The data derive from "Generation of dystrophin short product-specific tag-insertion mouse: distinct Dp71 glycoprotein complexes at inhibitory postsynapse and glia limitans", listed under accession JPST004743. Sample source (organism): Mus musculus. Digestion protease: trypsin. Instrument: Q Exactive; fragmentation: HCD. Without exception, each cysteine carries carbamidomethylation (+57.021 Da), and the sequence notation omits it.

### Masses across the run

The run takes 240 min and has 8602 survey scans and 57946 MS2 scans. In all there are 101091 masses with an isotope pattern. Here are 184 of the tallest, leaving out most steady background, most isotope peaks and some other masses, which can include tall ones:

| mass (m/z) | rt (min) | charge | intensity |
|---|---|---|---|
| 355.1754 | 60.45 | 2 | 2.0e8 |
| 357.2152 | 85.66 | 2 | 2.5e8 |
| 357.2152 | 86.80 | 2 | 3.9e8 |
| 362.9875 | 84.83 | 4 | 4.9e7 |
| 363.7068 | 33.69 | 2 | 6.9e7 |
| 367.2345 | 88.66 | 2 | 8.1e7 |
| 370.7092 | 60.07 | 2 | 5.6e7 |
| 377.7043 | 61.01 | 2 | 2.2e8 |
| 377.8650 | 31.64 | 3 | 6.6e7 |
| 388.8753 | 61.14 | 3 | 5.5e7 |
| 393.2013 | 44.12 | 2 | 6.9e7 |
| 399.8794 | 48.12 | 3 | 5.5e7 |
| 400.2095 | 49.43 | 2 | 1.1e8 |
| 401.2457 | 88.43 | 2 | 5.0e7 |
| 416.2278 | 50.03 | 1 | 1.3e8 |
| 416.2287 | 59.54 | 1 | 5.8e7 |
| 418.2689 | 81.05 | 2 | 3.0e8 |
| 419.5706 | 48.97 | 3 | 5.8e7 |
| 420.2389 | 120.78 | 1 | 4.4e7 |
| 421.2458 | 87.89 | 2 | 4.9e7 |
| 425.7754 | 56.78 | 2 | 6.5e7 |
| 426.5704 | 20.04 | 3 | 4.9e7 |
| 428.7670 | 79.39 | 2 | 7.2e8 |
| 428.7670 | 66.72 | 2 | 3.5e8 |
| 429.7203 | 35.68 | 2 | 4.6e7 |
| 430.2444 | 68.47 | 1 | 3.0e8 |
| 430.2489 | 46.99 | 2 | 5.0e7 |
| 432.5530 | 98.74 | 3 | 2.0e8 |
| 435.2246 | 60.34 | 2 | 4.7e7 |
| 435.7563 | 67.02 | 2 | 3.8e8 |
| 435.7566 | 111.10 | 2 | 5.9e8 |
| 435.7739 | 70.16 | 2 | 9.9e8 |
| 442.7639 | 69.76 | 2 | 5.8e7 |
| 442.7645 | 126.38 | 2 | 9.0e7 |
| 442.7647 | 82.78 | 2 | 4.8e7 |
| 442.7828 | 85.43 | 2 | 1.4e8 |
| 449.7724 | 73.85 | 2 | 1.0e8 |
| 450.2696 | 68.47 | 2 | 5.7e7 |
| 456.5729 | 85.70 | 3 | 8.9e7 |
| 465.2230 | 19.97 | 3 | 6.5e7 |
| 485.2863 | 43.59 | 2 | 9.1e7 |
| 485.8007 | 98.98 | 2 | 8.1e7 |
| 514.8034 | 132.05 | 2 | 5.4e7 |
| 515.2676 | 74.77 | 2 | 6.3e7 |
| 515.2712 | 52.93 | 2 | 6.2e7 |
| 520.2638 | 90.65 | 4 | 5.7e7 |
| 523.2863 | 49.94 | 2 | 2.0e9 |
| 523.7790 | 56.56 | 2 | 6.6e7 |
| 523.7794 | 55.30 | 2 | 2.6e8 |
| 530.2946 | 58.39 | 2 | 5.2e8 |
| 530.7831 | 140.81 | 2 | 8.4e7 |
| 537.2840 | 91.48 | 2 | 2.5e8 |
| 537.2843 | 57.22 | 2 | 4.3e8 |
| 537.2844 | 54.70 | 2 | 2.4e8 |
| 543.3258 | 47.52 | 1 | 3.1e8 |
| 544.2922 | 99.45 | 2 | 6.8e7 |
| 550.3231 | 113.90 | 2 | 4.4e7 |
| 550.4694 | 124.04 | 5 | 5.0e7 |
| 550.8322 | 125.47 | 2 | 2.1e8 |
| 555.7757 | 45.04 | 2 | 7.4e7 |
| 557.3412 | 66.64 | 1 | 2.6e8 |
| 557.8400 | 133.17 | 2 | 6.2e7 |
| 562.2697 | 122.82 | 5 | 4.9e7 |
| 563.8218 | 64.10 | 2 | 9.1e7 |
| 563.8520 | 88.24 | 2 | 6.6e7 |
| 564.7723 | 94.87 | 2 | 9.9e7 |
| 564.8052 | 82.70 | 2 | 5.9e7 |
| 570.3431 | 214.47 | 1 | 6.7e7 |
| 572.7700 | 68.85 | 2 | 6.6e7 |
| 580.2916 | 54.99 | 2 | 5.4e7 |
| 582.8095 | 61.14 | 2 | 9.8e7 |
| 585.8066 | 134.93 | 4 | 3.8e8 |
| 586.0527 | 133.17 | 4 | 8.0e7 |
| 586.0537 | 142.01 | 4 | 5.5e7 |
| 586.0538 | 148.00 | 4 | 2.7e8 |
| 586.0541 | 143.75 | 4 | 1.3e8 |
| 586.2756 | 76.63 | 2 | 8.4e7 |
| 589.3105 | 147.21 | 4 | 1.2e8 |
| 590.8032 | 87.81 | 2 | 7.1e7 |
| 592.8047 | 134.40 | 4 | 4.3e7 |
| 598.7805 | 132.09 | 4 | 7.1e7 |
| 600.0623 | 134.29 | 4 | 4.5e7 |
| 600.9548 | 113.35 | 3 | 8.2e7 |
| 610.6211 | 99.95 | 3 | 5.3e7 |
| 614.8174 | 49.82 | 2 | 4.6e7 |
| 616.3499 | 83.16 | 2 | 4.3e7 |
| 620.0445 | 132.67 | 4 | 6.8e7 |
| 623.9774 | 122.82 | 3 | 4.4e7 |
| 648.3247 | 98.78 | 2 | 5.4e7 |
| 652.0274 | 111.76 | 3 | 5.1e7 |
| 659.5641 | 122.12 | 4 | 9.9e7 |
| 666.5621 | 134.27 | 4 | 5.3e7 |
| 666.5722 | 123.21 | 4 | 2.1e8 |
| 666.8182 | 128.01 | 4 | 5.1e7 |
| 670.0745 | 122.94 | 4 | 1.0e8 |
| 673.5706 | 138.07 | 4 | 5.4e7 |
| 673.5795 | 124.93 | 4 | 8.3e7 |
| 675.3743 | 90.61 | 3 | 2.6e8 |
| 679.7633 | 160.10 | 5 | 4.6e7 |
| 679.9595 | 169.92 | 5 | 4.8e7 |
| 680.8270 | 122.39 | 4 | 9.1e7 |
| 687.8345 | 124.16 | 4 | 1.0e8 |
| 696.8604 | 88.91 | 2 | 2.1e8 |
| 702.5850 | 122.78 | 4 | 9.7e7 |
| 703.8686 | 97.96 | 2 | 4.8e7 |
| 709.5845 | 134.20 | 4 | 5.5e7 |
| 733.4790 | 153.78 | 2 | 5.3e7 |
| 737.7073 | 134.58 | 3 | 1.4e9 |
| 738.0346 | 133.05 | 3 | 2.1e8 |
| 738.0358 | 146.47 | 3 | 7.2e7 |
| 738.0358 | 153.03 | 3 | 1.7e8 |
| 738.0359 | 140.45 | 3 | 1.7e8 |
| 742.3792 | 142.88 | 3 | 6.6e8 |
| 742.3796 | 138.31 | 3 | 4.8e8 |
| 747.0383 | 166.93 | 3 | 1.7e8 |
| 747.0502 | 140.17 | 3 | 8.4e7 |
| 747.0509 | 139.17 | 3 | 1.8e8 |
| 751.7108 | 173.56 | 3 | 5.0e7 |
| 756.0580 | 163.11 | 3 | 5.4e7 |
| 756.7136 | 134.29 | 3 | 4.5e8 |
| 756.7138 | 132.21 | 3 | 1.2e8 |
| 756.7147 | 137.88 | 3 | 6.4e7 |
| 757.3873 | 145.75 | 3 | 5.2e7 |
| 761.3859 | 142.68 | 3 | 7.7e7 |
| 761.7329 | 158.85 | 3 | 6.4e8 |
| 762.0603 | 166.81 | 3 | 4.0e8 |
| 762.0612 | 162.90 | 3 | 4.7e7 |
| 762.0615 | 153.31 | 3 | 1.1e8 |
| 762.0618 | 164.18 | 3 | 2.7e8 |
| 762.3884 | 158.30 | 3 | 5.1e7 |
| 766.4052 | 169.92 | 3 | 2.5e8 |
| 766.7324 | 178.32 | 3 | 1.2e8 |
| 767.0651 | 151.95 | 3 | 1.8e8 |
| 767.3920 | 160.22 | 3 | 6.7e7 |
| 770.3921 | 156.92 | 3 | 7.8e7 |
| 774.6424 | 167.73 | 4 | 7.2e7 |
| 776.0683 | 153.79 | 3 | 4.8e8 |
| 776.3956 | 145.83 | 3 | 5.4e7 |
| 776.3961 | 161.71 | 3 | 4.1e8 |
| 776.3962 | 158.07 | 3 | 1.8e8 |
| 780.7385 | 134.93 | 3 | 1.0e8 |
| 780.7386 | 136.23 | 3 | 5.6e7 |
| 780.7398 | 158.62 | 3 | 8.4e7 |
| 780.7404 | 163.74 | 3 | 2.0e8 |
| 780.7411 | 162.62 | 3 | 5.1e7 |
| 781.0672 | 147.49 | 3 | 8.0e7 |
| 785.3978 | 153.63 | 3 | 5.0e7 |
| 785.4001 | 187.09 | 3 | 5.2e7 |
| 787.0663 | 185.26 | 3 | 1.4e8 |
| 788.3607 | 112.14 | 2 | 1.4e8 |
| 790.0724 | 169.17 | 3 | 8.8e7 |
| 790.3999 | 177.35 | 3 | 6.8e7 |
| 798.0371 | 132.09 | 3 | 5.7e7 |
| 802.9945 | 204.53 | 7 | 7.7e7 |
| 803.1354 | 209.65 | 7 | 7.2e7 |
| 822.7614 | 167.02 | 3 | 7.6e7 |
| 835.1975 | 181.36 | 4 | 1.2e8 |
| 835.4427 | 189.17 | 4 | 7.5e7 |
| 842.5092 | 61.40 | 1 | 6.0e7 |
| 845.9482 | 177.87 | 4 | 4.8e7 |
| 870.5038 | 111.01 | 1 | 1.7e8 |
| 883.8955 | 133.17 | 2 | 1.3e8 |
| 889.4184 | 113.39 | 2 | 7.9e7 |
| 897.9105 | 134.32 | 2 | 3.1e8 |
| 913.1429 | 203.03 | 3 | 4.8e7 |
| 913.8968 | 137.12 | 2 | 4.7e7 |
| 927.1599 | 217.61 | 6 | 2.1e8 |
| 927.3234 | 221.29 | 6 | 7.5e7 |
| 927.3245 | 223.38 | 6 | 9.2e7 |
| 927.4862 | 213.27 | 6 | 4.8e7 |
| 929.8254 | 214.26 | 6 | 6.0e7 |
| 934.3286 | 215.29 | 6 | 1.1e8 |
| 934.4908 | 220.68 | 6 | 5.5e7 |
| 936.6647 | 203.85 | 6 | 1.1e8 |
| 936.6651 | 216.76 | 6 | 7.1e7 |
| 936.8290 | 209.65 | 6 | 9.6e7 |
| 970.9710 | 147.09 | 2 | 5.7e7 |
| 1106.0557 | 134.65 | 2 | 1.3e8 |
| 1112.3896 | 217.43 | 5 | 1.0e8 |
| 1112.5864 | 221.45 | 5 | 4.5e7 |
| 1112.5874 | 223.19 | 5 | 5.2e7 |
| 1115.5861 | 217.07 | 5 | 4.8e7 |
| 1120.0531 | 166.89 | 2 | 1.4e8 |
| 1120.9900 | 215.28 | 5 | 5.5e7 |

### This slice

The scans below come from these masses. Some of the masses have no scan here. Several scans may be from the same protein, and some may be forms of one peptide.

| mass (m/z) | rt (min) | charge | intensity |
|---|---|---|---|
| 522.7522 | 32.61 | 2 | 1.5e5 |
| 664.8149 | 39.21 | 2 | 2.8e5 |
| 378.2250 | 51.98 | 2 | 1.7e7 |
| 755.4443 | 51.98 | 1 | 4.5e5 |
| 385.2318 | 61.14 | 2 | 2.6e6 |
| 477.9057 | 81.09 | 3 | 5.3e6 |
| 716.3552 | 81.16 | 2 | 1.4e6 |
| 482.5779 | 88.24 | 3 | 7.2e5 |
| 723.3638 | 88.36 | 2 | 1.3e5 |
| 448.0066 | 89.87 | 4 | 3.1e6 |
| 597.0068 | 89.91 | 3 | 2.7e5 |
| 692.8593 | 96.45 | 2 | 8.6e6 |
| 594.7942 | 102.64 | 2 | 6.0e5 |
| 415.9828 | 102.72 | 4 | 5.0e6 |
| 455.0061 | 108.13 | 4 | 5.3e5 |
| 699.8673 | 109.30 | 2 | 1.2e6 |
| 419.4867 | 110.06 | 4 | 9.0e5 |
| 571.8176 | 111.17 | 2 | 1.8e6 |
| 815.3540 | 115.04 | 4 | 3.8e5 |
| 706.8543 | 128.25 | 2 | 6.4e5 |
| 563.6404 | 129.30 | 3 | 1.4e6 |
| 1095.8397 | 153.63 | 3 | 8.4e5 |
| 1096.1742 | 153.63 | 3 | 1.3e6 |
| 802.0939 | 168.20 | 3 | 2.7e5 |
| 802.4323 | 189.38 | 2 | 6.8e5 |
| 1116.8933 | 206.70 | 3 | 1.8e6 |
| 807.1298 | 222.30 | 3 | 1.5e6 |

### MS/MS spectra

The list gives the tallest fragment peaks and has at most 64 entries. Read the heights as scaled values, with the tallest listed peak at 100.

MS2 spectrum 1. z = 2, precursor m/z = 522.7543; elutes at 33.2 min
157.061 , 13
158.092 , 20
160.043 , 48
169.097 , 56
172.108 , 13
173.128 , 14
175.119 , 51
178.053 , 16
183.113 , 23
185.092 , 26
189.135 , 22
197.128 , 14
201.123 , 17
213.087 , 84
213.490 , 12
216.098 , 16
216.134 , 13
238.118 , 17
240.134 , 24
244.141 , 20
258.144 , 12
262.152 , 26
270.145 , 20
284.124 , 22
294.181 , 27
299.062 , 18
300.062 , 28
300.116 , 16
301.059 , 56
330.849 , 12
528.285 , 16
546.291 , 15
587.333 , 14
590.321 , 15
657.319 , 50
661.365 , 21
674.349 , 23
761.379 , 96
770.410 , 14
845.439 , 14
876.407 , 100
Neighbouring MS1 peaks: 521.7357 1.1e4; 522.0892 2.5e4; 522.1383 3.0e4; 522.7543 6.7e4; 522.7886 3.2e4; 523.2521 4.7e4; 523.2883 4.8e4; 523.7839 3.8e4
Top candidate: APDSGAE[Methyl]VER (long shot, 35%); or APDSGAEVE[Methyl]R (long shot, 35%); or APDSGAEVER[Methyl] (long shot, 15%)
Too few site-determining ions to place the modification firmly.
From: Microtubule-associated protein 1A (Map1a, Q9QYR6)
Peak identities for the first candidate:
175.119: y(1)
546.291: y(4)
674.349: y(6)
761.379: y(7)
876.407: y(8)
169.097: b(2)
284.124: b(3)
158.092: y(1)-NH3
657.319: y(6)-NH3
216.098: int. SGA

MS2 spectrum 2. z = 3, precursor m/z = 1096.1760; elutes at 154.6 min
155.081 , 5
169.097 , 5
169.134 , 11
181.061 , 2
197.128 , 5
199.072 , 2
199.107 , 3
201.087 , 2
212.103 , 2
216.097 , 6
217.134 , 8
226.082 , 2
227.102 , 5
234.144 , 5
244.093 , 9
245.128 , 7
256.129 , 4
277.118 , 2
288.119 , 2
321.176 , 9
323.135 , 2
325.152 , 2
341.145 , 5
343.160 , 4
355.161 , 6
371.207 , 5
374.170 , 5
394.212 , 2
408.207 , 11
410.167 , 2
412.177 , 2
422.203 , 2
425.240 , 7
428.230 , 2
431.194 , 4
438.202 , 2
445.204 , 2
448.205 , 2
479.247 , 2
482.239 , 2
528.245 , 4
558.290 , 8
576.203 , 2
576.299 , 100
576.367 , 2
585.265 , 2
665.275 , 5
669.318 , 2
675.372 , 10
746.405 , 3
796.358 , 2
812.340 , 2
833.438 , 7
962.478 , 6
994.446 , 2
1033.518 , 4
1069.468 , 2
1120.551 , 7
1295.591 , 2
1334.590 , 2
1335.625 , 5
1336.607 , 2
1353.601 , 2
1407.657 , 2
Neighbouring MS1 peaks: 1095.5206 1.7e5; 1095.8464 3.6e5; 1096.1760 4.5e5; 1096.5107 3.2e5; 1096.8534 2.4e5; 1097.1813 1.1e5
Top candidate: FPTSTYDLSGPEGPGPFEASQSAESAVPASSSK selected as M+1 (likely, 80%); or FPTSTYDLSGPEGPGPFEASQ[Deamidated]SAESAVPASSSK (long shot, 10%)
Deamidation and a 13C precursor both add about 1 Da.
From: Microtubule-associated protein 1A (Map1a, Q9QYR6)
Peak identities for the first candidate:
234.144: y(2)
321.176: y(3)
408.207: y(4)
479.247: y(5)
576.299: y(6)
675.372: y(7)
746.405: y(8)
833.438: y(9)
962.478: y(10)
1033.518: y(11)
1120.551: y(12)
1335.625: y(14)
245.128: b(2)
812.340: b(7)
1069.468: b(10)
1295.591: b(12)
558.290: y(6)-H2O
994.446: b(9)-H2O
1334.590: b(13)-H2O
217.134: a(2)
155.081: int. GP
169.097: int. PA
169.134: int. VP-CO
197.128: int. VP
199.107: int. PT
201.087: int. EA
212.103: int. GPG
216.097: int. SQ
227.102: int. PE
256.129: int. PAS
277.118: int. FE
288.119: int. EAS
341.145: int. GPEG
343.160: int. PASS
374.170: int. PFE
431.194: int. GPFE
438.202: int. PEGPG
528.245: int. PGPFE
665.275: int. PTSTYD

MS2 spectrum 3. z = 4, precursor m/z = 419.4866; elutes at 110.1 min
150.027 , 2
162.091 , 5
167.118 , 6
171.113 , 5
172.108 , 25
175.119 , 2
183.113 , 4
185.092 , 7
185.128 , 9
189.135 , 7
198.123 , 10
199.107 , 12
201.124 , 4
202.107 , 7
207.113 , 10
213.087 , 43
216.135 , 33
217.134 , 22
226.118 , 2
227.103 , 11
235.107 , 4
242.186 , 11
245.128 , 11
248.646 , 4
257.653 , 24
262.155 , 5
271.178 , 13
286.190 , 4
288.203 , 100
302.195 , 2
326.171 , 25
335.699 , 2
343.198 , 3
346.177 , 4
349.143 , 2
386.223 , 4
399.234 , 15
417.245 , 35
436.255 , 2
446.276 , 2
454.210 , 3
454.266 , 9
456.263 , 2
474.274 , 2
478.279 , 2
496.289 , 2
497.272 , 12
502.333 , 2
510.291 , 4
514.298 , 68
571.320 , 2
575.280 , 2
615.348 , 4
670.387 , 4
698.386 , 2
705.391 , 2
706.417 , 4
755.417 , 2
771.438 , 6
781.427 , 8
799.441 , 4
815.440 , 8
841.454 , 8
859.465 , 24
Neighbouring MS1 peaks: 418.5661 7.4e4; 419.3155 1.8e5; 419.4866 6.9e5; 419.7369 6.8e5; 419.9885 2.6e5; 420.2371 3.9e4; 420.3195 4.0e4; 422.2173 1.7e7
Top candidate: FSKPDLKPFTPEVR[Methyl] (very likely, 90%)
From: Microtubule-associated protein 1A (Map1a, Q9QYR6)
Peak identities:
189.135: y(1)
288.203: y(2)
417.245: y(3)
514.298: y(4)
257.653: y(4)++
615.348: y(5)
859.465: y(7)
235.107: b(2)
575.280: b(5)
172.108: y(1)-NH3
271.178: y(2)-NH3
399.234: y(3)-H2O
496.289: y(4)-H2O
497.272: y(4)-NH3
248.646: y(4)-H2O++
841.454: y(7)-H2O
755.417: y(13)-H2O++
346.177: b(3)-NH3
799.441: b(7)-NH3
207.113: a(2)
171.113: int. TP-CO
185.092: int. PD-CO
198.123: int. SK-H2O
199.107: int. TP
213.087: int. PD
216.135: int. SK
217.134: int. PF-CO
227.103: int. PE
242.186: int. LK
245.128: int. PF
326.171: int. PDL
454.266: int. KPDL
474.274: int. KPFT
698.386: int. PDLKPF

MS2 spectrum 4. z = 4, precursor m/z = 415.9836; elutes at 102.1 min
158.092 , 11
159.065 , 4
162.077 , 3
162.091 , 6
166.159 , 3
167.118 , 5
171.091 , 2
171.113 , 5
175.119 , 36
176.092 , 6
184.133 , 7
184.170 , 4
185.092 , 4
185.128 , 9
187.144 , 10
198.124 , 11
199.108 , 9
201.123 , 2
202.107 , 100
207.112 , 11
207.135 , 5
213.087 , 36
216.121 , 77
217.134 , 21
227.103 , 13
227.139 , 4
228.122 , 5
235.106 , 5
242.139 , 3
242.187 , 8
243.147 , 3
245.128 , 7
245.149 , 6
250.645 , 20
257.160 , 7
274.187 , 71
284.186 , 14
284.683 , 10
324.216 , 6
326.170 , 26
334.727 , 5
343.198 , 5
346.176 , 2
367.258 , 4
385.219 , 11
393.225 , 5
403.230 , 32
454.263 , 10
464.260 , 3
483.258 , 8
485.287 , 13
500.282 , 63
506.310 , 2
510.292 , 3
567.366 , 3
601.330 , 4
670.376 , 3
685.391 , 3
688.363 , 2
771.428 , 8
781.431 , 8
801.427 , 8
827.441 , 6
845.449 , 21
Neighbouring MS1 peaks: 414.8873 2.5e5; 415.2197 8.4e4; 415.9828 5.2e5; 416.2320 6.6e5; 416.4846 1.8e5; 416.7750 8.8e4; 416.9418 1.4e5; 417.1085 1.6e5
Against scan 3, the neutral mass is about 14.01 Da lighter. Recurring here: that scan's b(2). Moved by the same mass, divided by the ion's charge: that scan's y(1) to 175.119, y(2) to 274.187, y(3) to 403.230, y(4) to 500.282, y(4)++ to 250.645.
Top candidate: FSKPDLKPFTPEVR (near certain, 99%)
From: Microtubule-associated protein 1A (Map1a, Q9QYR6)
Peak identities:
175.119: y(1)
274.187: y(2)
403.230: y(3)
500.282: y(4)
250.645: y(4)++
601.330: y(5)
845.449: y(7)
235.106: b(2)
688.363: b(6)
158.092: y(1)-NH3
257.160: y(2)-NH3
385.219: y(3)-H2O
483.258: y(4)-NH3
827.441: y(7)-H2O
346.176: b(3)-NH3
207.112: a(2)
326.170: int. PDL
454.263: int. KPDL

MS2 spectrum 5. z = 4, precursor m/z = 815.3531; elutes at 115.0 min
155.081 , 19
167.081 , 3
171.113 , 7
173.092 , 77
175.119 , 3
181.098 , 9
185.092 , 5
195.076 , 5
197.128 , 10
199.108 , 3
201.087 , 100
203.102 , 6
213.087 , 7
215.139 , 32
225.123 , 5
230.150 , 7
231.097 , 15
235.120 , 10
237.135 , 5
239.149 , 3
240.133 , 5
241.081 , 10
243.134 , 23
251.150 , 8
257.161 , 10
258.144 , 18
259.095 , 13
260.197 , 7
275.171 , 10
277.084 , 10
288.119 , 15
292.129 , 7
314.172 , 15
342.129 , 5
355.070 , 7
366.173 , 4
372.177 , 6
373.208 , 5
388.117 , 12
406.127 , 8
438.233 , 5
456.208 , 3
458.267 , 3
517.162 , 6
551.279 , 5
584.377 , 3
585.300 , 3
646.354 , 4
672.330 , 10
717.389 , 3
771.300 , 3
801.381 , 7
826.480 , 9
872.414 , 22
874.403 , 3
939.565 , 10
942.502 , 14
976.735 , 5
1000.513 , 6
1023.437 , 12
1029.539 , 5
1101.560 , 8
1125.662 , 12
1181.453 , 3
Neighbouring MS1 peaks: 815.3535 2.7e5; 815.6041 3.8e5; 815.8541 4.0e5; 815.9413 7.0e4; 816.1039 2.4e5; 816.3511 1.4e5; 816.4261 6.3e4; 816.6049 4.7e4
Top candidate: AELEEM[Oxidation]EEVHPSDEEEEETKAESFYQK (very likely, 90%)
From: Microtubule-associated protein 1A (Map1a, Q9QYR6)
Peak identities:
275.171: y(2)
438.233: y(3)
585.300: y(4)
672.330: y(5)
801.381: y(6)
872.414: y(7)
1000.513: y(8)
1101.560: y(9)
551.279: y(9)++
1023.437: y(17)++
201.087: b(2)
314.172: b(3)
257.161: y(2)-H2O
258.144: y(2)-NH3
173.092: a(2)
167.081: int. PS-H2O
185.092: int. PS
203.102: int. ET-CO
213.087: int. ET-H2O
215.139: int. EL-CO
225.123: int. EL-H2O
230.150: int. TK
231.097: int. ET
235.120: int. HP
237.135: int. VH
243.134: int. EL
277.084: int. EM[Oxidation]
288.119: int. AES
292.129: int. YQ
372.177: int. ELE
388.117: int. EEM[Oxidation]-H2O
406.127: int. EEM[Oxidation]

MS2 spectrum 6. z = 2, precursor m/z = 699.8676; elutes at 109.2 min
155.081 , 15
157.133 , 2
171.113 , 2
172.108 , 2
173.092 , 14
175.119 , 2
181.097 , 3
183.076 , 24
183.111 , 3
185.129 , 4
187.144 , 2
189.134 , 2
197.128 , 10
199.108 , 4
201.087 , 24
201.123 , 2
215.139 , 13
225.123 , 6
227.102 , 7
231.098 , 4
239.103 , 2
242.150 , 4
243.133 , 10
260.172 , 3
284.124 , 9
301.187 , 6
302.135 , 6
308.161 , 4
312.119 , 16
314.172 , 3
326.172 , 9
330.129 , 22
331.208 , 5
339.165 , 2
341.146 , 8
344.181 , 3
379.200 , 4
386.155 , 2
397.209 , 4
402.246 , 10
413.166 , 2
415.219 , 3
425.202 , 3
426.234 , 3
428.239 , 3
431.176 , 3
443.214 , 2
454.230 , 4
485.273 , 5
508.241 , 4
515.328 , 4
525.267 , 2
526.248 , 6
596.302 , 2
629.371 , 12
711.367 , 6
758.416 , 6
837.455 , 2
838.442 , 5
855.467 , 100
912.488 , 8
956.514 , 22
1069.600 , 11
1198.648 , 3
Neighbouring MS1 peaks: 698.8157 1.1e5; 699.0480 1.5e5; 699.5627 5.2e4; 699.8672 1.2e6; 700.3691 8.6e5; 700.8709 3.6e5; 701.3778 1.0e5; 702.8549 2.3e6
Top candidate: EAELTPENIAAAR[Methyl] (very likely, 90%)
From: Microtubule-associated protein 1A (Map1a, Q9QYR6)
Peak identities:
189.134: y(1)
260.172: y(2)
331.208: y(3)
402.246: y(4)
515.328: y(5)
629.371: y(6)
758.416: y(7)
855.467: y(8)
428.239: y(8)++
956.514: y(9)
1069.600: y(10)
1198.648: y(11)
201.087: b(2)
330.129: b(3)
443.214: b(4)
172.108: y(1)-NH3
837.455: y(8)-H2O
838.442: y(8)-NH3
183.076: b(2)-H2O
312.119: b(3)-H2O
425.202: b(4)-H2O
526.248: b(5)-H2O
173.092: a(2)
302.135: a(3)
415.219: a(4)
157.133: int. IA-CO
171.113: int. TP-CO
181.097: int. TP-H2O
185.129: int. IA
187.144: int. LT-CO
197.128: int. LT-H2O
199.108: int. TP
215.139: int. LT
225.123: int. EL-H2O
227.102: int. PE
243.133: int. EL
314.172: int. AEL
326.172: int. ELT-H2O
341.146: int. PEN
344.181: int. ELT
454.230: int. PENI
525.267: int. PENIA
596.302: int. PENIAA

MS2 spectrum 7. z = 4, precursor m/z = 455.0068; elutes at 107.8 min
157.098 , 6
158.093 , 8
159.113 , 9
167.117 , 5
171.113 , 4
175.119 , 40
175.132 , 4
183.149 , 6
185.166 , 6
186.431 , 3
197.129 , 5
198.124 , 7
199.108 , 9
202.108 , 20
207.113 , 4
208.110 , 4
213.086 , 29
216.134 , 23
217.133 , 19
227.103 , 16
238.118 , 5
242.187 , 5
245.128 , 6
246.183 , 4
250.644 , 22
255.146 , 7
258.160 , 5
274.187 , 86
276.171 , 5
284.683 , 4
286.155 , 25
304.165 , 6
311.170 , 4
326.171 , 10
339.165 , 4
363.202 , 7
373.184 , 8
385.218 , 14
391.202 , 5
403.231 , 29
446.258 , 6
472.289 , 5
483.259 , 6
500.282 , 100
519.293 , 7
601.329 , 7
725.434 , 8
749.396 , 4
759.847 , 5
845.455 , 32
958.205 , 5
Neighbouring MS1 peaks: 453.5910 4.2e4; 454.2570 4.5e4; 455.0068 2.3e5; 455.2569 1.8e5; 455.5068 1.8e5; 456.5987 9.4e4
Relative to scan 4, this peptide measures about 156.09 Da heavier. Recurring here: scan 4's y(1), y(2), y(3), y(4), y(4)++, y(5) and y(7). Moved by the same mass: scan 4's b(2) to 391.202 (b(3) here).
Top candidate: [Formyl]-KFSKPDLKPFTPEVR (very likely, 90%)
From: Microtubule-associated protein 1A (Map1a, Q9QYR6)
Peak identities:
175.119: y(1)
274.187: y(2)
403.231: y(3)
500.282: y(4)
250.644: y(4)++
601.329: y(5)
845.455: y(7)
157.098: b(1)
304.165: b(2)
391.202: b(3)
519.293: b(4)
158.093: y(1)-NH3
385.218: y(3)-H2O
483.259: y(4)-NH3
286.155: b(2)-H2O
373.184: b(3)-H2O
276.171: a(2)
363.202: a(3)
171.113: int. TP-CO
198.124: int. SK-H2O
199.108: int. TP
213.086: int. PD
216.134: int. SK
217.133: int. PF-CO
227.103: int. PE
242.187: int. LK
245.128: int. PF
326.171: int. PDL

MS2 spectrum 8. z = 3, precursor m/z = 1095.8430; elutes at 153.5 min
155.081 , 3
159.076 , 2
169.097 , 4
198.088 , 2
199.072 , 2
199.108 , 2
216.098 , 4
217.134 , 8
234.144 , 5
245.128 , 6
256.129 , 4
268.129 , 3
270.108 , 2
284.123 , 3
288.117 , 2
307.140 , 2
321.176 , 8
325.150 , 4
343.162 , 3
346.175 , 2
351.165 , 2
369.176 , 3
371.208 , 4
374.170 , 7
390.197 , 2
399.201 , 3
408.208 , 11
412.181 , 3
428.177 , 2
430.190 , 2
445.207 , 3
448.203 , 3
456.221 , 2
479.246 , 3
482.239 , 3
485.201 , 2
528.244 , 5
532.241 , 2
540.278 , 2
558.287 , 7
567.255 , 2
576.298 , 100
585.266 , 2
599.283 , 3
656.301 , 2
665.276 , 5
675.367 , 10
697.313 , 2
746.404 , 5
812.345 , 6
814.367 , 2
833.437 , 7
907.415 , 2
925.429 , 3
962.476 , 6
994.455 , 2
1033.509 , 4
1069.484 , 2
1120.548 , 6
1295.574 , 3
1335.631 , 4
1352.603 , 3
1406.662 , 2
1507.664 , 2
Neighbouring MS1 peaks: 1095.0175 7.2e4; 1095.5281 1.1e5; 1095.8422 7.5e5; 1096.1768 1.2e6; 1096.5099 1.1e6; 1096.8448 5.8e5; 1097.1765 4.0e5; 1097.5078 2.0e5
Top candidate: FPTSTYDLSGPEGPGPFEASQSAESAVPASSSK (near certain, 99%)
From: Microtubule-associated protein 1A (Map1a, Q9QYR6)
Peak identities:
234.144: y(2)
321.176: y(3)
408.208: y(4)
479.246: y(5)
576.298: y(6)
675.367: y(7)
746.404: y(8)
833.437: y(9)
962.476: y(10)
1033.509: y(11)
1120.548: y(12)
1335.631: y(14)
1406.662: y(15)
245.128: b(2)
346.175: b(3)
697.313: b(6)
812.345: b(7)
925.429: b(8)
1069.484: b(10)
1295.574: b(12)
1352.603: b(13)
390.197: y(4)-H2O
558.287: y(6)-H2O
907.415: b(8)-H2O
994.455: b(9)-H2O
217.134: a(2)
155.081: int. GP
159.076: int. AS
169.097: int. PA
198.088: int. SQ-H2O
199.108: int. PT
216.098: int. SQ
256.129: int. PAS
270.108: int. EAS-H2O
284.123: int. GPE
288.117: int. EAS
343.162: int. PASS
374.170: int. PFE
399.201: int. PGPF
430.190: int. PASSS
445.207: int. PFEA
528.244: int. PGPFE
532.241: int. PFEAS
599.283: int. PGPFEA
665.276: int. PTSTYD

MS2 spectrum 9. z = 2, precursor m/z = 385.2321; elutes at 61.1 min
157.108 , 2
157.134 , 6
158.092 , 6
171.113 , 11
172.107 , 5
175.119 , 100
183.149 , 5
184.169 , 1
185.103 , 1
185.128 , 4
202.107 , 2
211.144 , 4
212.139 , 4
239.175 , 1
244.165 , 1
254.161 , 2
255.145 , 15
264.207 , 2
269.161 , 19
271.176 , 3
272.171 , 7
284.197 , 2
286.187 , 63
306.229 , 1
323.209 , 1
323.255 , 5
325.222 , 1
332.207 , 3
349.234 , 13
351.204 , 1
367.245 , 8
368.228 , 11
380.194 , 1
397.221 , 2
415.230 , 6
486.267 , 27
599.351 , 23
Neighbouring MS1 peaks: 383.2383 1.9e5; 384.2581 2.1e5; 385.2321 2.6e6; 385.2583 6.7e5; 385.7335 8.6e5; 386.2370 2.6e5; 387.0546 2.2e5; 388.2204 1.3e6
Top candidate: GLLAE[Methyl]PR (likely, 75%); or GLLAEPR[Methyl] (long shot, 15%)
Too few site-determining ions to place the modification firmly.
From: Microtubule-associated protein 1A (Map1a, Q9QYR6)
Peak identities for the first candidate:
175.119: y(1)
272.171: y(2)
415.230: y(3)
486.267: y(4)
599.351: y(5)
171.113: b(2)
284.197: b(3)
157.108: y(1)-H2O
158.092: y(1)-NH3
254.161: y(2)-H2O
255.145: y(2)-NH3
397.221: y(3)-H2O
157.134: int. LA-CO
185.128: int. LA

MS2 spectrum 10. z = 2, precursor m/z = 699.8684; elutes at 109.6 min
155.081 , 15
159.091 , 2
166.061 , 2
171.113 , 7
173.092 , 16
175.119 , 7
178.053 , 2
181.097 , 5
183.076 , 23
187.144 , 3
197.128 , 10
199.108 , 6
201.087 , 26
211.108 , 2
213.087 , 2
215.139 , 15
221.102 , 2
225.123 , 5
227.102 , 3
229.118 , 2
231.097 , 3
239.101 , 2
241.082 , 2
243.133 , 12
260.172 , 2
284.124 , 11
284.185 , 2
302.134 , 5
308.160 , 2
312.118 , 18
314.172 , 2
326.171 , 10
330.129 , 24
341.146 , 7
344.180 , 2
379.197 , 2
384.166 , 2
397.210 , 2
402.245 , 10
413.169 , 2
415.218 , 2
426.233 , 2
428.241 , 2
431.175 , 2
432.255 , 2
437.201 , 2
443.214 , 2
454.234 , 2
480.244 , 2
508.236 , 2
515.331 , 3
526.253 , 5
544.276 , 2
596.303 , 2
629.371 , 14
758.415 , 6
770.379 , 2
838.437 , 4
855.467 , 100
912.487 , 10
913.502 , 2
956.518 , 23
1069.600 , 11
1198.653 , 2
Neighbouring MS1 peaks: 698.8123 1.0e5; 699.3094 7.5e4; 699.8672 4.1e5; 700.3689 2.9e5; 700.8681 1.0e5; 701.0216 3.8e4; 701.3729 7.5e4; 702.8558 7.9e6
Top candidate: EAELTPENIAAAR[Methyl] (toss-up, 40%)
From: Microtubule-associated protein 1A (Map1a, Q9QYR6), if the peptide is right
Peak identities:
260.172: y(2)
402.245: y(4)
515.331: y(5)
629.371: y(6)
758.415: y(7)
855.467: y(8)
428.241: y(8)++
956.518: y(9)
1069.600: y(10)
1198.653: y(11)
201.087: b(2)
330.129: b(3)
443.214: b(4)
838.437: y(8)-NH3
183.076: b(2)-H2O
312.118: b(3)-H2O
526.253: b(5)-H2O
173.092: a(2)
302.134: a(3)
415.218: a(4)
171.113: int. TP-CO
181.097: int. TP-H2O
187.144: int. LT-CO
197.128: int. LT-H2O
199.108: int. TP
215.139: int. LT
225.123: int. EL-H2O
227.102: int. PE
243.133: int. EL
314.172: int. AEL
326.171: int. ELT-H2O
341.146: int. PEN
344.180: int. ELT
596.303: int. PENIAA

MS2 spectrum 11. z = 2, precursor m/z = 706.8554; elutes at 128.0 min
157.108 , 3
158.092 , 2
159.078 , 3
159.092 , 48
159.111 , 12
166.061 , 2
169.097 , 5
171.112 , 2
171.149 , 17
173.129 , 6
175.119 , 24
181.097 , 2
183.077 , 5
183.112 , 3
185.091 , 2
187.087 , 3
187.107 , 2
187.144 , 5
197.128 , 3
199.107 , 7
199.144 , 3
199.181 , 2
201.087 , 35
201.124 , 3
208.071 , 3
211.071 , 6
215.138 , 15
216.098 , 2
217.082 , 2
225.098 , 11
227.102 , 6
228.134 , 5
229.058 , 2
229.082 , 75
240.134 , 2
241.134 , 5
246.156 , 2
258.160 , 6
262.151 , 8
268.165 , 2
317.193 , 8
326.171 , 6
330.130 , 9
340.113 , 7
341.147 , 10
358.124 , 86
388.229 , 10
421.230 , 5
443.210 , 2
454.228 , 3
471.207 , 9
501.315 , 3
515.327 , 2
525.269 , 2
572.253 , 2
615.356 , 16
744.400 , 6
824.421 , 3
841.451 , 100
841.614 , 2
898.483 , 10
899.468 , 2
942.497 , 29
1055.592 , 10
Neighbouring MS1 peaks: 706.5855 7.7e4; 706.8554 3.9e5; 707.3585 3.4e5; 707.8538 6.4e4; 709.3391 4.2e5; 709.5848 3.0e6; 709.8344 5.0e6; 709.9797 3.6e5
Top candidate: [Formyl]-EAELTPENIAAAR (very likely, 85%)
From: Microtubule-associated protein 1A (Map1a, Q9QYR6)
Peak identities:
175.119: y(1)
246.156: y(2)
317.193: y(3)
388.229: y(4)
501.315: y(5)
615.356: y(6)
744.400: y(7)
841.451: y(8)
421.230: y(8)++
942.497: y(9)
1055.592: y(10)
229.082: b(2)
358.124: b(3)
471.207: b(4)
572.253: b(5)
157.108: y(1)-H2O
158.092: y(1)-NH3
824.421: y(8)-NH3
211.071: b(2)-H2O
340.113: b(3)-H2O
201.087: a(2)
330.130: a(3)
443.210: a(4)
171.112: int. TP-CO
181.097: int. TP-H2O
187.144: int. LT-CO
197.128: int. LT-H2O
199.107: int. TP
215.138: int. LT
227.102: int. PE
228.134: int. NI
341.147: int. PEN
454.228: int. PENI
525.269: int. PENIA

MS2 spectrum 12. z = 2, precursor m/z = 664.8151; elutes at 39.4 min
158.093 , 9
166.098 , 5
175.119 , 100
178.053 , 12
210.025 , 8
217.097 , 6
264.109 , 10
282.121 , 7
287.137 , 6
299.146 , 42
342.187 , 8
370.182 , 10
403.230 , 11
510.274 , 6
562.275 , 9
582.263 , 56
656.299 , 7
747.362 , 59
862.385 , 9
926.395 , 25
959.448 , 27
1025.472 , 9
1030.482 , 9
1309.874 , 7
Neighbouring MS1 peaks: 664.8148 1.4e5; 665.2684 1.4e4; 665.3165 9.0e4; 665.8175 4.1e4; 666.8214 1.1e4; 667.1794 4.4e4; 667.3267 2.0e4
Top candidate: [Formyl]-NRAPDSGAEVER (very likely, 85%)
From: Microtubule-associated protein 1A (Map1a, Q9QYR6)
Peak identities:
175.119: y(1)
403.230: y(3)
747.362: y(7)
862.385: y(8)
959.448: y(9)
1030.482: y(10)
299.146: b(2)
370.182: b(3)
582.263: b(5)
926.395: b(9)
1025.472: b(10)
158.093: y(1)-NH3
287.137: y(2)-NH3
282.121: b(2)-NH3
342.187: a(3)
656.299: parent-NH3++

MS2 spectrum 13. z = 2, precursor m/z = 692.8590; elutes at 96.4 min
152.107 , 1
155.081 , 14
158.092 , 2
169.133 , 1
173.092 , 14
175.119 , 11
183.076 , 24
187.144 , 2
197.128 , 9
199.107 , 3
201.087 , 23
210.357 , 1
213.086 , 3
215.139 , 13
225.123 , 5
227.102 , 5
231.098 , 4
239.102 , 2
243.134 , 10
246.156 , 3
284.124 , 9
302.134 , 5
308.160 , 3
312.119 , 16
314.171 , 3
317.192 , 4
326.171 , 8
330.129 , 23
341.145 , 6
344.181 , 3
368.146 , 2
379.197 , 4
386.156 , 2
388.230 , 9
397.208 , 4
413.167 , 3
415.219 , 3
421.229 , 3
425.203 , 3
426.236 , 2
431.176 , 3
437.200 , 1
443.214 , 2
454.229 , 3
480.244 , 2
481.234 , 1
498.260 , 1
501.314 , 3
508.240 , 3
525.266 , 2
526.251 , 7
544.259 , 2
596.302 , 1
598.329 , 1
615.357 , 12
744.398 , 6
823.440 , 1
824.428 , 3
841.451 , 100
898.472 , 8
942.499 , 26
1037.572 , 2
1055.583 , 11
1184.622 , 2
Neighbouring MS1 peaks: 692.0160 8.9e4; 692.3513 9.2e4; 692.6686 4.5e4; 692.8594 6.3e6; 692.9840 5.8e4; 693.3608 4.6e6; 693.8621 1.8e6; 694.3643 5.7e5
Compared with scan 6, the neutral mass is about 14.02 Da lighter. Shared peaks include scan 6's b(2), b(3) and b(4). Moved by the same mass: scan 6's y(1) to 175.119, y(2) to 246.156, y(3) to 317.192, y(4) to 388.230, y(5) to 501.314.
Top candidate: EAELTPENIAAAR (near certain, 99%)
From: Microtubule-associated protein 1A (Map1a, Q9QYR6)
Peak identities:
175.119: y(1)
246.156: y(2)
317.192: y(3)
388.230: y(4)
501.314: y(5)
615.357: y(6)
744.398: y(7)
841.451: y(8)
421.229: y(8)++
942.499: y(9)
1055.583: y(10)
1184.622: y(11)
201.087: b(2)
330.129: b(3)
443.214: b(4)
544.259: b(5)
158.092: y(1)-NH3
598.329: y(6)-NH3
823.440: y(8)-H2O
824.428: y(8)-NH3
1037.572: y(10)-H2O
183.076: b(2)-H2O
312.119: b(3)-H2O
425.203: b(4)-H2O
526.251: b(5)-H2O
173.092: a(2)
302.134: a(3)
415.219: a(4)
187.144: int. LT-CO
197.128: int. LT-H2O
199.107: int. TP
215.139: int. LT
225.123: int. EL-H2O
227.102: int. PE
243.134: int. EL
314.171: int. AEL
326.171: int. ELT-H2O
341.145: int. PEN
344.181: int. ELT
454.229: int. PENI
525.266: int. PENIA
596.302: int. PENIAA

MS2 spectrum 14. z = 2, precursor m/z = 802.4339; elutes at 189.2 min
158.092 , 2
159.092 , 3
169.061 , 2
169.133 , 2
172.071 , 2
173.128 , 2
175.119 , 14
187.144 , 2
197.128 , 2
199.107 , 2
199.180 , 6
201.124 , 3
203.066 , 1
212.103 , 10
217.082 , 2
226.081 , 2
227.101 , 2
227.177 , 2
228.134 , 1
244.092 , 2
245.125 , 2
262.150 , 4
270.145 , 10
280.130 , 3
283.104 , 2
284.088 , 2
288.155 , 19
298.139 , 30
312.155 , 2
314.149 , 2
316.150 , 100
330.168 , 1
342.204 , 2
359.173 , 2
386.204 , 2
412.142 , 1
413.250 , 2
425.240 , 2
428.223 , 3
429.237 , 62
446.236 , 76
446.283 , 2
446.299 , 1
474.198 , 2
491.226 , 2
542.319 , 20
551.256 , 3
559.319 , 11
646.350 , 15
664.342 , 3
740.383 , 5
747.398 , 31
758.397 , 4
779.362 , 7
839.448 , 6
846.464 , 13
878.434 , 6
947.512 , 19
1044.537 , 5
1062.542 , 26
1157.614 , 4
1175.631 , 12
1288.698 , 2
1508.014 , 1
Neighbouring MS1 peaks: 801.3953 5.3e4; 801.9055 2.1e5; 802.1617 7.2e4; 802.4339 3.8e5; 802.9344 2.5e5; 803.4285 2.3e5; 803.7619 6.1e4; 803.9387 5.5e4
Top candidate: [Formyl]-SSLLLDTVTSIPSSR (very likely, 85%)
From: Microtubule-associated protein 1A (Map1a, Q9QYR6)
Peak identities:
175.119: y(1)
262.150: y(2)
446.236: y(4)
559.319: y(5)
646.350: y(6)
747.398: y(7)
846.464: y(8)
947.512: y(9)
1062.542: y(10)
1175.631: y(11)
1288.698: y(12)
203.066: b(2)
316.150: b(3)
429.237: b(4)
542.319: b(5)
758.397: b(7)
158.092: y(1)-NH3
245.125: y(2)-NH3
428.223: y(4)-H2O
1044.537: y(10)-H2O
1157.614: y(11)-H2O
298.139: b(3)-H2O
740.383: b(7)-H2O
839.448: b(8)-H2O
288.155: a(3)
173.128: int. SL-CO
199.180: int. LL-CO
201.124: int. SL
217.082: int. DT
227.177: int. LL
312.155: int. LDT-H2O
330.168: int. LDT
342.204: int. LLD

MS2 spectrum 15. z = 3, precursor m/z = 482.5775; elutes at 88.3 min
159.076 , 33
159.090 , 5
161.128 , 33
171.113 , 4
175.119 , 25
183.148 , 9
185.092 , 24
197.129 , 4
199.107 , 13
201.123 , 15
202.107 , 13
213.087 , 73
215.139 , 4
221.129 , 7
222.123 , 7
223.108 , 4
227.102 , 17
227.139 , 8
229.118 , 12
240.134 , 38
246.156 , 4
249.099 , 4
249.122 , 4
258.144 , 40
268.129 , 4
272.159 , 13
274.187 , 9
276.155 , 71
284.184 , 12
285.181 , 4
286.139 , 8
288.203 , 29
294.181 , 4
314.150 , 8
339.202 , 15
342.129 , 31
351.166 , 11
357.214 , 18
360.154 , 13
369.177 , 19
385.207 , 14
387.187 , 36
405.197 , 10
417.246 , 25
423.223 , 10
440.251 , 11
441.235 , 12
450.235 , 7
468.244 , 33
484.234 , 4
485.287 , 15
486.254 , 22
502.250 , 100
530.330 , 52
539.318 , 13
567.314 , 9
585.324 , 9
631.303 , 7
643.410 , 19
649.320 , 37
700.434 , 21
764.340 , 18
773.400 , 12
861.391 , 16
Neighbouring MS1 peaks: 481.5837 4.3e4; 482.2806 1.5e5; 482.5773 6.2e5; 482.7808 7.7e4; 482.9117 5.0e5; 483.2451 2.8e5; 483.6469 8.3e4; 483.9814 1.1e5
Top candidate: no peptide assigned

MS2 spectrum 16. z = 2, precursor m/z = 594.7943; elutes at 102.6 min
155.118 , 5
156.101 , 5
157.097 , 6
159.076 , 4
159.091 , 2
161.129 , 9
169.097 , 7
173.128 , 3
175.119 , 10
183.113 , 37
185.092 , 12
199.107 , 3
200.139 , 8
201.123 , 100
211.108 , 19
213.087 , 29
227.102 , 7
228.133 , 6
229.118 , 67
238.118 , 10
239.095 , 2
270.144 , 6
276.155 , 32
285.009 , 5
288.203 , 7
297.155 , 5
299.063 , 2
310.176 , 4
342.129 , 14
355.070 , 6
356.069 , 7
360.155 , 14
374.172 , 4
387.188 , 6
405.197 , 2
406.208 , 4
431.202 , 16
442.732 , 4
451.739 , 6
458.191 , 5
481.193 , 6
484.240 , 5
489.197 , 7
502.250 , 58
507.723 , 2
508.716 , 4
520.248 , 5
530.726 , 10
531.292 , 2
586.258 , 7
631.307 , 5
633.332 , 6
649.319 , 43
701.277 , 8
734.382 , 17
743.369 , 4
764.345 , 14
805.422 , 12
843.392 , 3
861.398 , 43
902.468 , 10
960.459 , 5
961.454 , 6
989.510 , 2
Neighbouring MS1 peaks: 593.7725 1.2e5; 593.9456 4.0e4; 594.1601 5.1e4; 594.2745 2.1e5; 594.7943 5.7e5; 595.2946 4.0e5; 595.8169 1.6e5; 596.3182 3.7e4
Top candidate: no confident match

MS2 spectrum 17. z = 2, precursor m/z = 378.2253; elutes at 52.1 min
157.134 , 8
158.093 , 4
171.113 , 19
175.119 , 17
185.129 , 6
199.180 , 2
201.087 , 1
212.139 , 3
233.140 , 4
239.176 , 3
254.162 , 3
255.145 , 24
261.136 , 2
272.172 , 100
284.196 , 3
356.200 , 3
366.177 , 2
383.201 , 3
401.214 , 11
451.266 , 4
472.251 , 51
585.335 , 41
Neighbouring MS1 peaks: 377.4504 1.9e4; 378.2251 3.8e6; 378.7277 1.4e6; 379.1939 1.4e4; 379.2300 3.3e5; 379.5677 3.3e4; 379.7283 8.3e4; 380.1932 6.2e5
Top candidate: GLLAEPR (near certain, 99%)
From: Microtubule-associated protein 1A (Map1a, Q9QYR6)
Peak identities:
175.119: y(1)
272.172: y(2)
401.214: y(3)
472.251: y(4)
585.335: y(5)
171.113: b(2)
284.196: b(3)
158.093: y(1)-NH3
254.162: y(2)-H2O
255.145: y(2)-NH3
383.201: y(3)-H2O
157.134: int. LA-CO
185.129: int. LA
201.087: int. AE

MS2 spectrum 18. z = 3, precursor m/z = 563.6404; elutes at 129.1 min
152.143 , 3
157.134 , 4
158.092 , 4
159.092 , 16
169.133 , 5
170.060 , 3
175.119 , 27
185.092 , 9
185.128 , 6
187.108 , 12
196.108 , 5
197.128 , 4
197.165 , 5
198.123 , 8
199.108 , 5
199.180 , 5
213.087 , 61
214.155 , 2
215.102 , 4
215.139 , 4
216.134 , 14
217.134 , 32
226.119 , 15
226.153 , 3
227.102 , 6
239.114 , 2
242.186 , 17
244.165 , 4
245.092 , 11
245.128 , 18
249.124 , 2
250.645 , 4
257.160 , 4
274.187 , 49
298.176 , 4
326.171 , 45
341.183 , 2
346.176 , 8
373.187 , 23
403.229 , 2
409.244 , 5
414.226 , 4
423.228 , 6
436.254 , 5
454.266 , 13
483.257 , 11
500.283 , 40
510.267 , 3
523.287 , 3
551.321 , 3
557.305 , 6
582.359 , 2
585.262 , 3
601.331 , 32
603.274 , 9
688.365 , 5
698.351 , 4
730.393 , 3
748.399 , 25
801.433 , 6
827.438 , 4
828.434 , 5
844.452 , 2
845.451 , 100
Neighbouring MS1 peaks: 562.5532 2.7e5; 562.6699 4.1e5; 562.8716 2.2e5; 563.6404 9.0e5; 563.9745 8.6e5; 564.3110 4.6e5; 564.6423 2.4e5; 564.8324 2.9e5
Compared with scan 4, the neutral mass is about 27.99 Da heavier. The peaks in common include scan 4's y(1), y(2), y(3), y(4), y(4)++, y(5) and y(7).
Top candidate: [Formyl]-FSKPDLKPFTPEVR (very likely, 85%)
From: Microtubule-associated protein 1A (Map1a, Q9QYR6)
Peak identities:
175.119: y(1)
274.187: y(2)
403.229: y(3)
500.283: y(4)
250.645: y(4)++
601.331: y(5)
748.399: y(6)
845.451: y(7)
423.228: y(7)++
603.274: b(5)
844.452: b(7)
158.092: y(1)-NH3
257.160: y(2)-NH3
483.257: y(4)-NH3
730.393: y(6)-H2O
245.092: b(2)-H2O
373.187: b(3)-H2O
585.262: b(5)-H2O
698.351: b(6)-H2O
185.092: int. PD-CO
198.123: int. SK-H2O
199.108: int. TP
213.087: int. PD
216.134: int. SK
217.134: int. PF-CO
226.153: int. KP
227.102: int. PE
242.186: int. LK
245.128: int. PF
249.124: int. FT
326.171: int. PDL
341.183: int. KPD
346.176: int. PFT
454.266: int. KPDL
551.321: int. PDLKP

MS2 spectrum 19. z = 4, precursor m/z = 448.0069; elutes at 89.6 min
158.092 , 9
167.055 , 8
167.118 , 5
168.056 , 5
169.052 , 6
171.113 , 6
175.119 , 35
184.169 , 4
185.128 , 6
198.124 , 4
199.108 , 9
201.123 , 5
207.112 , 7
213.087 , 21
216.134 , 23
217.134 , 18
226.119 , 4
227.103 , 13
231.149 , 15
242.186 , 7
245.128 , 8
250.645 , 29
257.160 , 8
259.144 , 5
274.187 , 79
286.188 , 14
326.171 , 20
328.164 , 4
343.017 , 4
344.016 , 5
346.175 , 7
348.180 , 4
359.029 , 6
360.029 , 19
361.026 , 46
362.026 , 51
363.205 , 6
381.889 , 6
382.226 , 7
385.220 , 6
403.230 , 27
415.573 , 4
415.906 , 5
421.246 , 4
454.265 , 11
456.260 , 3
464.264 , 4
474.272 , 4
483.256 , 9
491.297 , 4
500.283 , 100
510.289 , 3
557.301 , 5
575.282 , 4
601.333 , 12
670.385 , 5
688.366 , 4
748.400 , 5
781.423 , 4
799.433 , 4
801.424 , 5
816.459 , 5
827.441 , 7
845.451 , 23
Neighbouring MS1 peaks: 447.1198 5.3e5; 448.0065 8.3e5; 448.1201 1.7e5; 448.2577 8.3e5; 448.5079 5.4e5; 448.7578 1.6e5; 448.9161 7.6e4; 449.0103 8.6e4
Compared with scan 7, this peptide measures about 28.00 Da lighter. The peaks in common include that scan's y(1), y(2), y(3), y(4), y(4)++, y(5) and y(7). Shifted by that mass: that scan's b(3) to 363.205, b(4) to 491.297.
Top candidate: KFSKPDLKPFTPEVR (near certain, 99%)
From: Microtubule-associated protein 1A (Map1a, Q9QYR6)
Peak identities:
175.119: y(1)
274.187: y(2)
403.230: y(3)
500.283: y(4)
250.645: y(4)++
601.333: y(5)
748.400: y(6)
845.451: y(7)
363.205: b(3)
491.297: b(4)
816.459: b(7)
158.092: y(1)-NH3
257.160: y(2)-NH3
385.220: y(3)-H2O
483.256: y(4)-NH3
827.441: y(7)-H2O
259.144: b(2)-NH3
346.175: b(3)-NH3
474.272: b(4)-NH3
799.433: b(7)-NH3
464.264: b(8)-NH3++
171.113: int. TP-CO
198.124: int. SK-H2O
199.108: int. TP
213.087: int. PD
216.134: int. SK
217.134: int. PF-CO
227.103: int. PE
242.186: int. LK
245.128: int. PF
326.171: int. PDL
454.265: int. KPDL

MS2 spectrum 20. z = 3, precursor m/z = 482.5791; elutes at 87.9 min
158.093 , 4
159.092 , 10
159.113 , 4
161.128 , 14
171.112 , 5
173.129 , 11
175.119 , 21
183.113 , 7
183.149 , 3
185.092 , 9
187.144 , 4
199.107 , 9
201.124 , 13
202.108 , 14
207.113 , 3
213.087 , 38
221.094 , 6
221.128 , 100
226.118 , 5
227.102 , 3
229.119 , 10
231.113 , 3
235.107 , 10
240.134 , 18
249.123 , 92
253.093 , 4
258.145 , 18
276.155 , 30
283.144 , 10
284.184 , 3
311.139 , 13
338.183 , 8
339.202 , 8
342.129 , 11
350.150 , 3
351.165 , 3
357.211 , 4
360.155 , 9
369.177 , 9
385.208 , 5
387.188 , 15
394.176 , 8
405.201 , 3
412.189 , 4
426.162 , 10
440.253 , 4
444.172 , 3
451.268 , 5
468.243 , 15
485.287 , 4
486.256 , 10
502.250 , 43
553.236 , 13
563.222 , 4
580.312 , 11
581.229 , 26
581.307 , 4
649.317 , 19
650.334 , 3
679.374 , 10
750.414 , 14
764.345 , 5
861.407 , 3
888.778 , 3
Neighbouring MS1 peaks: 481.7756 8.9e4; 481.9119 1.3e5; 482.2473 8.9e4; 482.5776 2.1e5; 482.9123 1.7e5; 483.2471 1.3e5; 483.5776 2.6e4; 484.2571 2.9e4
Top candidate: unassigned

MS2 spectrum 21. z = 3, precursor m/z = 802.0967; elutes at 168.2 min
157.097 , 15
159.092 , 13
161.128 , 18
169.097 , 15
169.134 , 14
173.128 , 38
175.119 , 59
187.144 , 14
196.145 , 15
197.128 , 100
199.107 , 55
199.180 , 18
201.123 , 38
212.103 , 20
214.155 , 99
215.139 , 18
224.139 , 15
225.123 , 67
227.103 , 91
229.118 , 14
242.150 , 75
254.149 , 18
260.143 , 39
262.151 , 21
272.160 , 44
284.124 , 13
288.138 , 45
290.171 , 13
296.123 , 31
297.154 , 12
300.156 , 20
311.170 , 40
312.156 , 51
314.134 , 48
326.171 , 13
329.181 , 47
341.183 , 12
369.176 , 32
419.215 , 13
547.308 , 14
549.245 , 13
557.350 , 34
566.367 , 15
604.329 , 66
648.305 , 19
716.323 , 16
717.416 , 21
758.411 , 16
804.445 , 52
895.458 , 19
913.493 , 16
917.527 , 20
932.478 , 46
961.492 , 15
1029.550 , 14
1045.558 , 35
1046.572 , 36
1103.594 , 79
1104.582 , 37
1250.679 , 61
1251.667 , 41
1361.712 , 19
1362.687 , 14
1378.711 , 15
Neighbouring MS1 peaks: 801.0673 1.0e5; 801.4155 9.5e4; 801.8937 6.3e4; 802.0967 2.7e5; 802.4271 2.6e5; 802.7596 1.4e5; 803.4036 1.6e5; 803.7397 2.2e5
Top candidate: QLSPESLGTLQFGELSLGKEE[Methyl]K (toss-up, 55%); or QLSPESLGTLQFGELSLGKEEK[Methyl] (long shot, 35%)
Too few site-determining ions to place the modification firmly.
From: Microtubule-associated protein 1A (Map1a, Q9QYR6)
Peak identities for the first candidate:
290.171: y(2)
419.215: y(3)
547.308: y(4)
604.329: y(5)
717.416: y(6)
804.445: y(7)
917.527: y(8)
1046.572: y(9)
1103.594: y(10)
1378.711: y(12)
242.150: b(2)
329.181: b(3)
272.160: y(2)-H2O
1029.550: y(9)-NH3
224.139: b(2)-H2O
225.123: b(2)-NH3
311.170: b(3)-H2O
312.156: b(3)-NH3
895.458: b(9)-H2O
214.155: a(2)
173.128: int. LS-CO
187.144: int. TL-CO
197.128: int. TL-H2O
199.107: int. PE-CO
201.123: int. LS
215.139: int. TL
227.103: int. PE
296.123: int. SPE-H2O
300.156: int. GEL
314.134: int. SPE

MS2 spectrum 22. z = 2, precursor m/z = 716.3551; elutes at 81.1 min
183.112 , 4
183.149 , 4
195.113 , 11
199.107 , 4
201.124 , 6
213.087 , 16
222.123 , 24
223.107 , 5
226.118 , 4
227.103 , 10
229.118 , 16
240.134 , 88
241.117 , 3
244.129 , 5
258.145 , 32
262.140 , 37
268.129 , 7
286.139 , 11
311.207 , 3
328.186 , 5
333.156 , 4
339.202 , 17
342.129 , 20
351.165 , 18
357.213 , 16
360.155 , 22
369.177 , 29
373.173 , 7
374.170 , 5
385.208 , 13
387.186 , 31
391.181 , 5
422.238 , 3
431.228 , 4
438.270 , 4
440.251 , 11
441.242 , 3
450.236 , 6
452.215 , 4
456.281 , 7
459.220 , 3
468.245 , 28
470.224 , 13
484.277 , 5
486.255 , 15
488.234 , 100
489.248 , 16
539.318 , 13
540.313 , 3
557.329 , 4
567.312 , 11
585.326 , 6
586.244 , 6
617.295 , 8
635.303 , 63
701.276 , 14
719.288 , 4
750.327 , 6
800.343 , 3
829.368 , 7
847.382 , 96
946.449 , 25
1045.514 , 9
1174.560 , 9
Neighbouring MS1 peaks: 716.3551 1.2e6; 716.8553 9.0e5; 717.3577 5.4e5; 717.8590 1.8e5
Top candidate: EKEVVPDFPEDK (near certain, 99%)
From: Microtubule-associated protein 1A (Map1a, Q9QYR6)
Peak identities:
262.140: y(2)
391.181: y(3)
488.234: y(4)
635.303: y(5)
750.327: y(6)
847.382: y(7)
946.449: y(8)
1045.514: y(9)
1174.560: y(10)
258.145: b(2)
387.186: b(3)
486.255: b(4)
585.326: b(5)
244.129: y(2)-H2O
373.173: y(3)-H2O
470.224: y(4)-H2O
617.295: y(5)-H2O
829.368: y(7)-H2O
240.134: b(2)-H2O
241.117: b(2)-NH3
369.177: b(3)-H2O
468.245: b(4)-H2O
567.312: b(5)-H2O
557.329: a(5)
199.107: int. PE-CO
201.124: int. EV-CO
213.087: int. PD
227.103: int. PE
229.118: int. EV
328.186: int. EVV
339.202: int. KEV-H2O
342.129: int. PED
357.213: int. KEV
360.155: int. PDF
374.170: int. FPE
456.281: int. KEVV
459.220: int. VPDF
701.276: int. PDFPED

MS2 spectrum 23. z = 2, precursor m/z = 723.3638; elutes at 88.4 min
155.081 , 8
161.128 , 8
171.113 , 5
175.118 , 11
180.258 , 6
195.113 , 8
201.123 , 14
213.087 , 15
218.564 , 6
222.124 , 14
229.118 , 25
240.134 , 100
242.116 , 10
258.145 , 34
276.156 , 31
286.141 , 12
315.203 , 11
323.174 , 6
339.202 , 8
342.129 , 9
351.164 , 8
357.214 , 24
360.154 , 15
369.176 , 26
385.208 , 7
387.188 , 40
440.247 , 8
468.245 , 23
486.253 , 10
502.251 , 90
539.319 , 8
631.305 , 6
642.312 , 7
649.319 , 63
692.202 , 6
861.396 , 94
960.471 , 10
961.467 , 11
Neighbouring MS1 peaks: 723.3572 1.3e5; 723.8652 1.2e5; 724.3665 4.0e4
Top candidate: no reliable match

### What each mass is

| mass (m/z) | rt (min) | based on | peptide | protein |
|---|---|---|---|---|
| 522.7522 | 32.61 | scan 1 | APDSGAE[Methyl]VER (site uncertain) | Map1a |
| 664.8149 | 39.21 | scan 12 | [Formyl]-NRAPDSGAEVER | Map1a |
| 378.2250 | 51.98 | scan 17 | GLLAEPR | Map1a |
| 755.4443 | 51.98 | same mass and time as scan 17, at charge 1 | GLLAEPR | Map1a |
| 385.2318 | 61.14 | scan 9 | GLLAE[Methyl]PR (site uncertain) | Map1a |
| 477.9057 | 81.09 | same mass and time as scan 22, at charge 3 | EKEVVPDFPEDK | Map1a |
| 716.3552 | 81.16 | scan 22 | EKEVVPDFPEDK | Map1a |
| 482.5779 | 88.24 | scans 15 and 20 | unknown | - |
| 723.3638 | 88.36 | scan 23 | unknown | - |
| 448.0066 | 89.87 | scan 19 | KFSKPDLKPFTPEVR | Map1a |
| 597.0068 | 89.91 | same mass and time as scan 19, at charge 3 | KFSKPDLKPFTPEVR | Map1a |
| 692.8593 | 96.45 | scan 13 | EAELTPENIAAAR | Map1a |
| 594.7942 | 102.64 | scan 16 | unknown | - |
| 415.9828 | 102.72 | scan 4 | FSKPDLKPFTPEVR | Map1a |
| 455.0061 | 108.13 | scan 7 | [Formyl]-KFSKPDLKPFTPEVR | Map1a |
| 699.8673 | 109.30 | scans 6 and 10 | EAELTPENIAAAR[Methyl] | Map1a |
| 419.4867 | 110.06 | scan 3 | FSKPDLKPFTPEVR[Methyl] | Map1a |
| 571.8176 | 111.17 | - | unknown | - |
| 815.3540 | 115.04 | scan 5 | AELEEM[Oxidation]EEVHPSDEEEEETKAESFYQK | Map1a |
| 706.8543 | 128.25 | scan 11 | [Formyl]-EAELTPENIAAAR | Map1a |
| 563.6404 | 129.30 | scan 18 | [Formyl]-FSKPDLKPFTPEVR | Map1a |
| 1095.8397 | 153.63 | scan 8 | FPTSTYDLSGPEGPGPFEASQSAESAVPASSSK | Map1a |
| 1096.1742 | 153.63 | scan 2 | FPTSTYDLSGPEGPGPFEASQSAESAVPASSSK selected as M+1 (uncertain) | Map1a |
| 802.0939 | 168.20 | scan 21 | QLSPESLGTLQFGELSLGKEE[Methyl]K (site uncertain) | Map1a |
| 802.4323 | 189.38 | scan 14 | [Formyl]-SSLLLDTVTSIPSSR | Map1a |
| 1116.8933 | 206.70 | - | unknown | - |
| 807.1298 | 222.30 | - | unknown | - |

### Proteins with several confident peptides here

- Scans 1, 2, 3, 4, 5, 6, 7, 8, 9, 11, 12, 13, 14, 17, 18, 19, 21 and 22: 11 peptides of Microtubule-associated protein 1A (Map1a, Q9QYR6). These scans cover residues 458-472, 544-550, 591-602, 606-617, 629-641, 656-682, 767-799, 864-878 and 1203-1224 of its 2776 residues. Scan 10 may belong here too.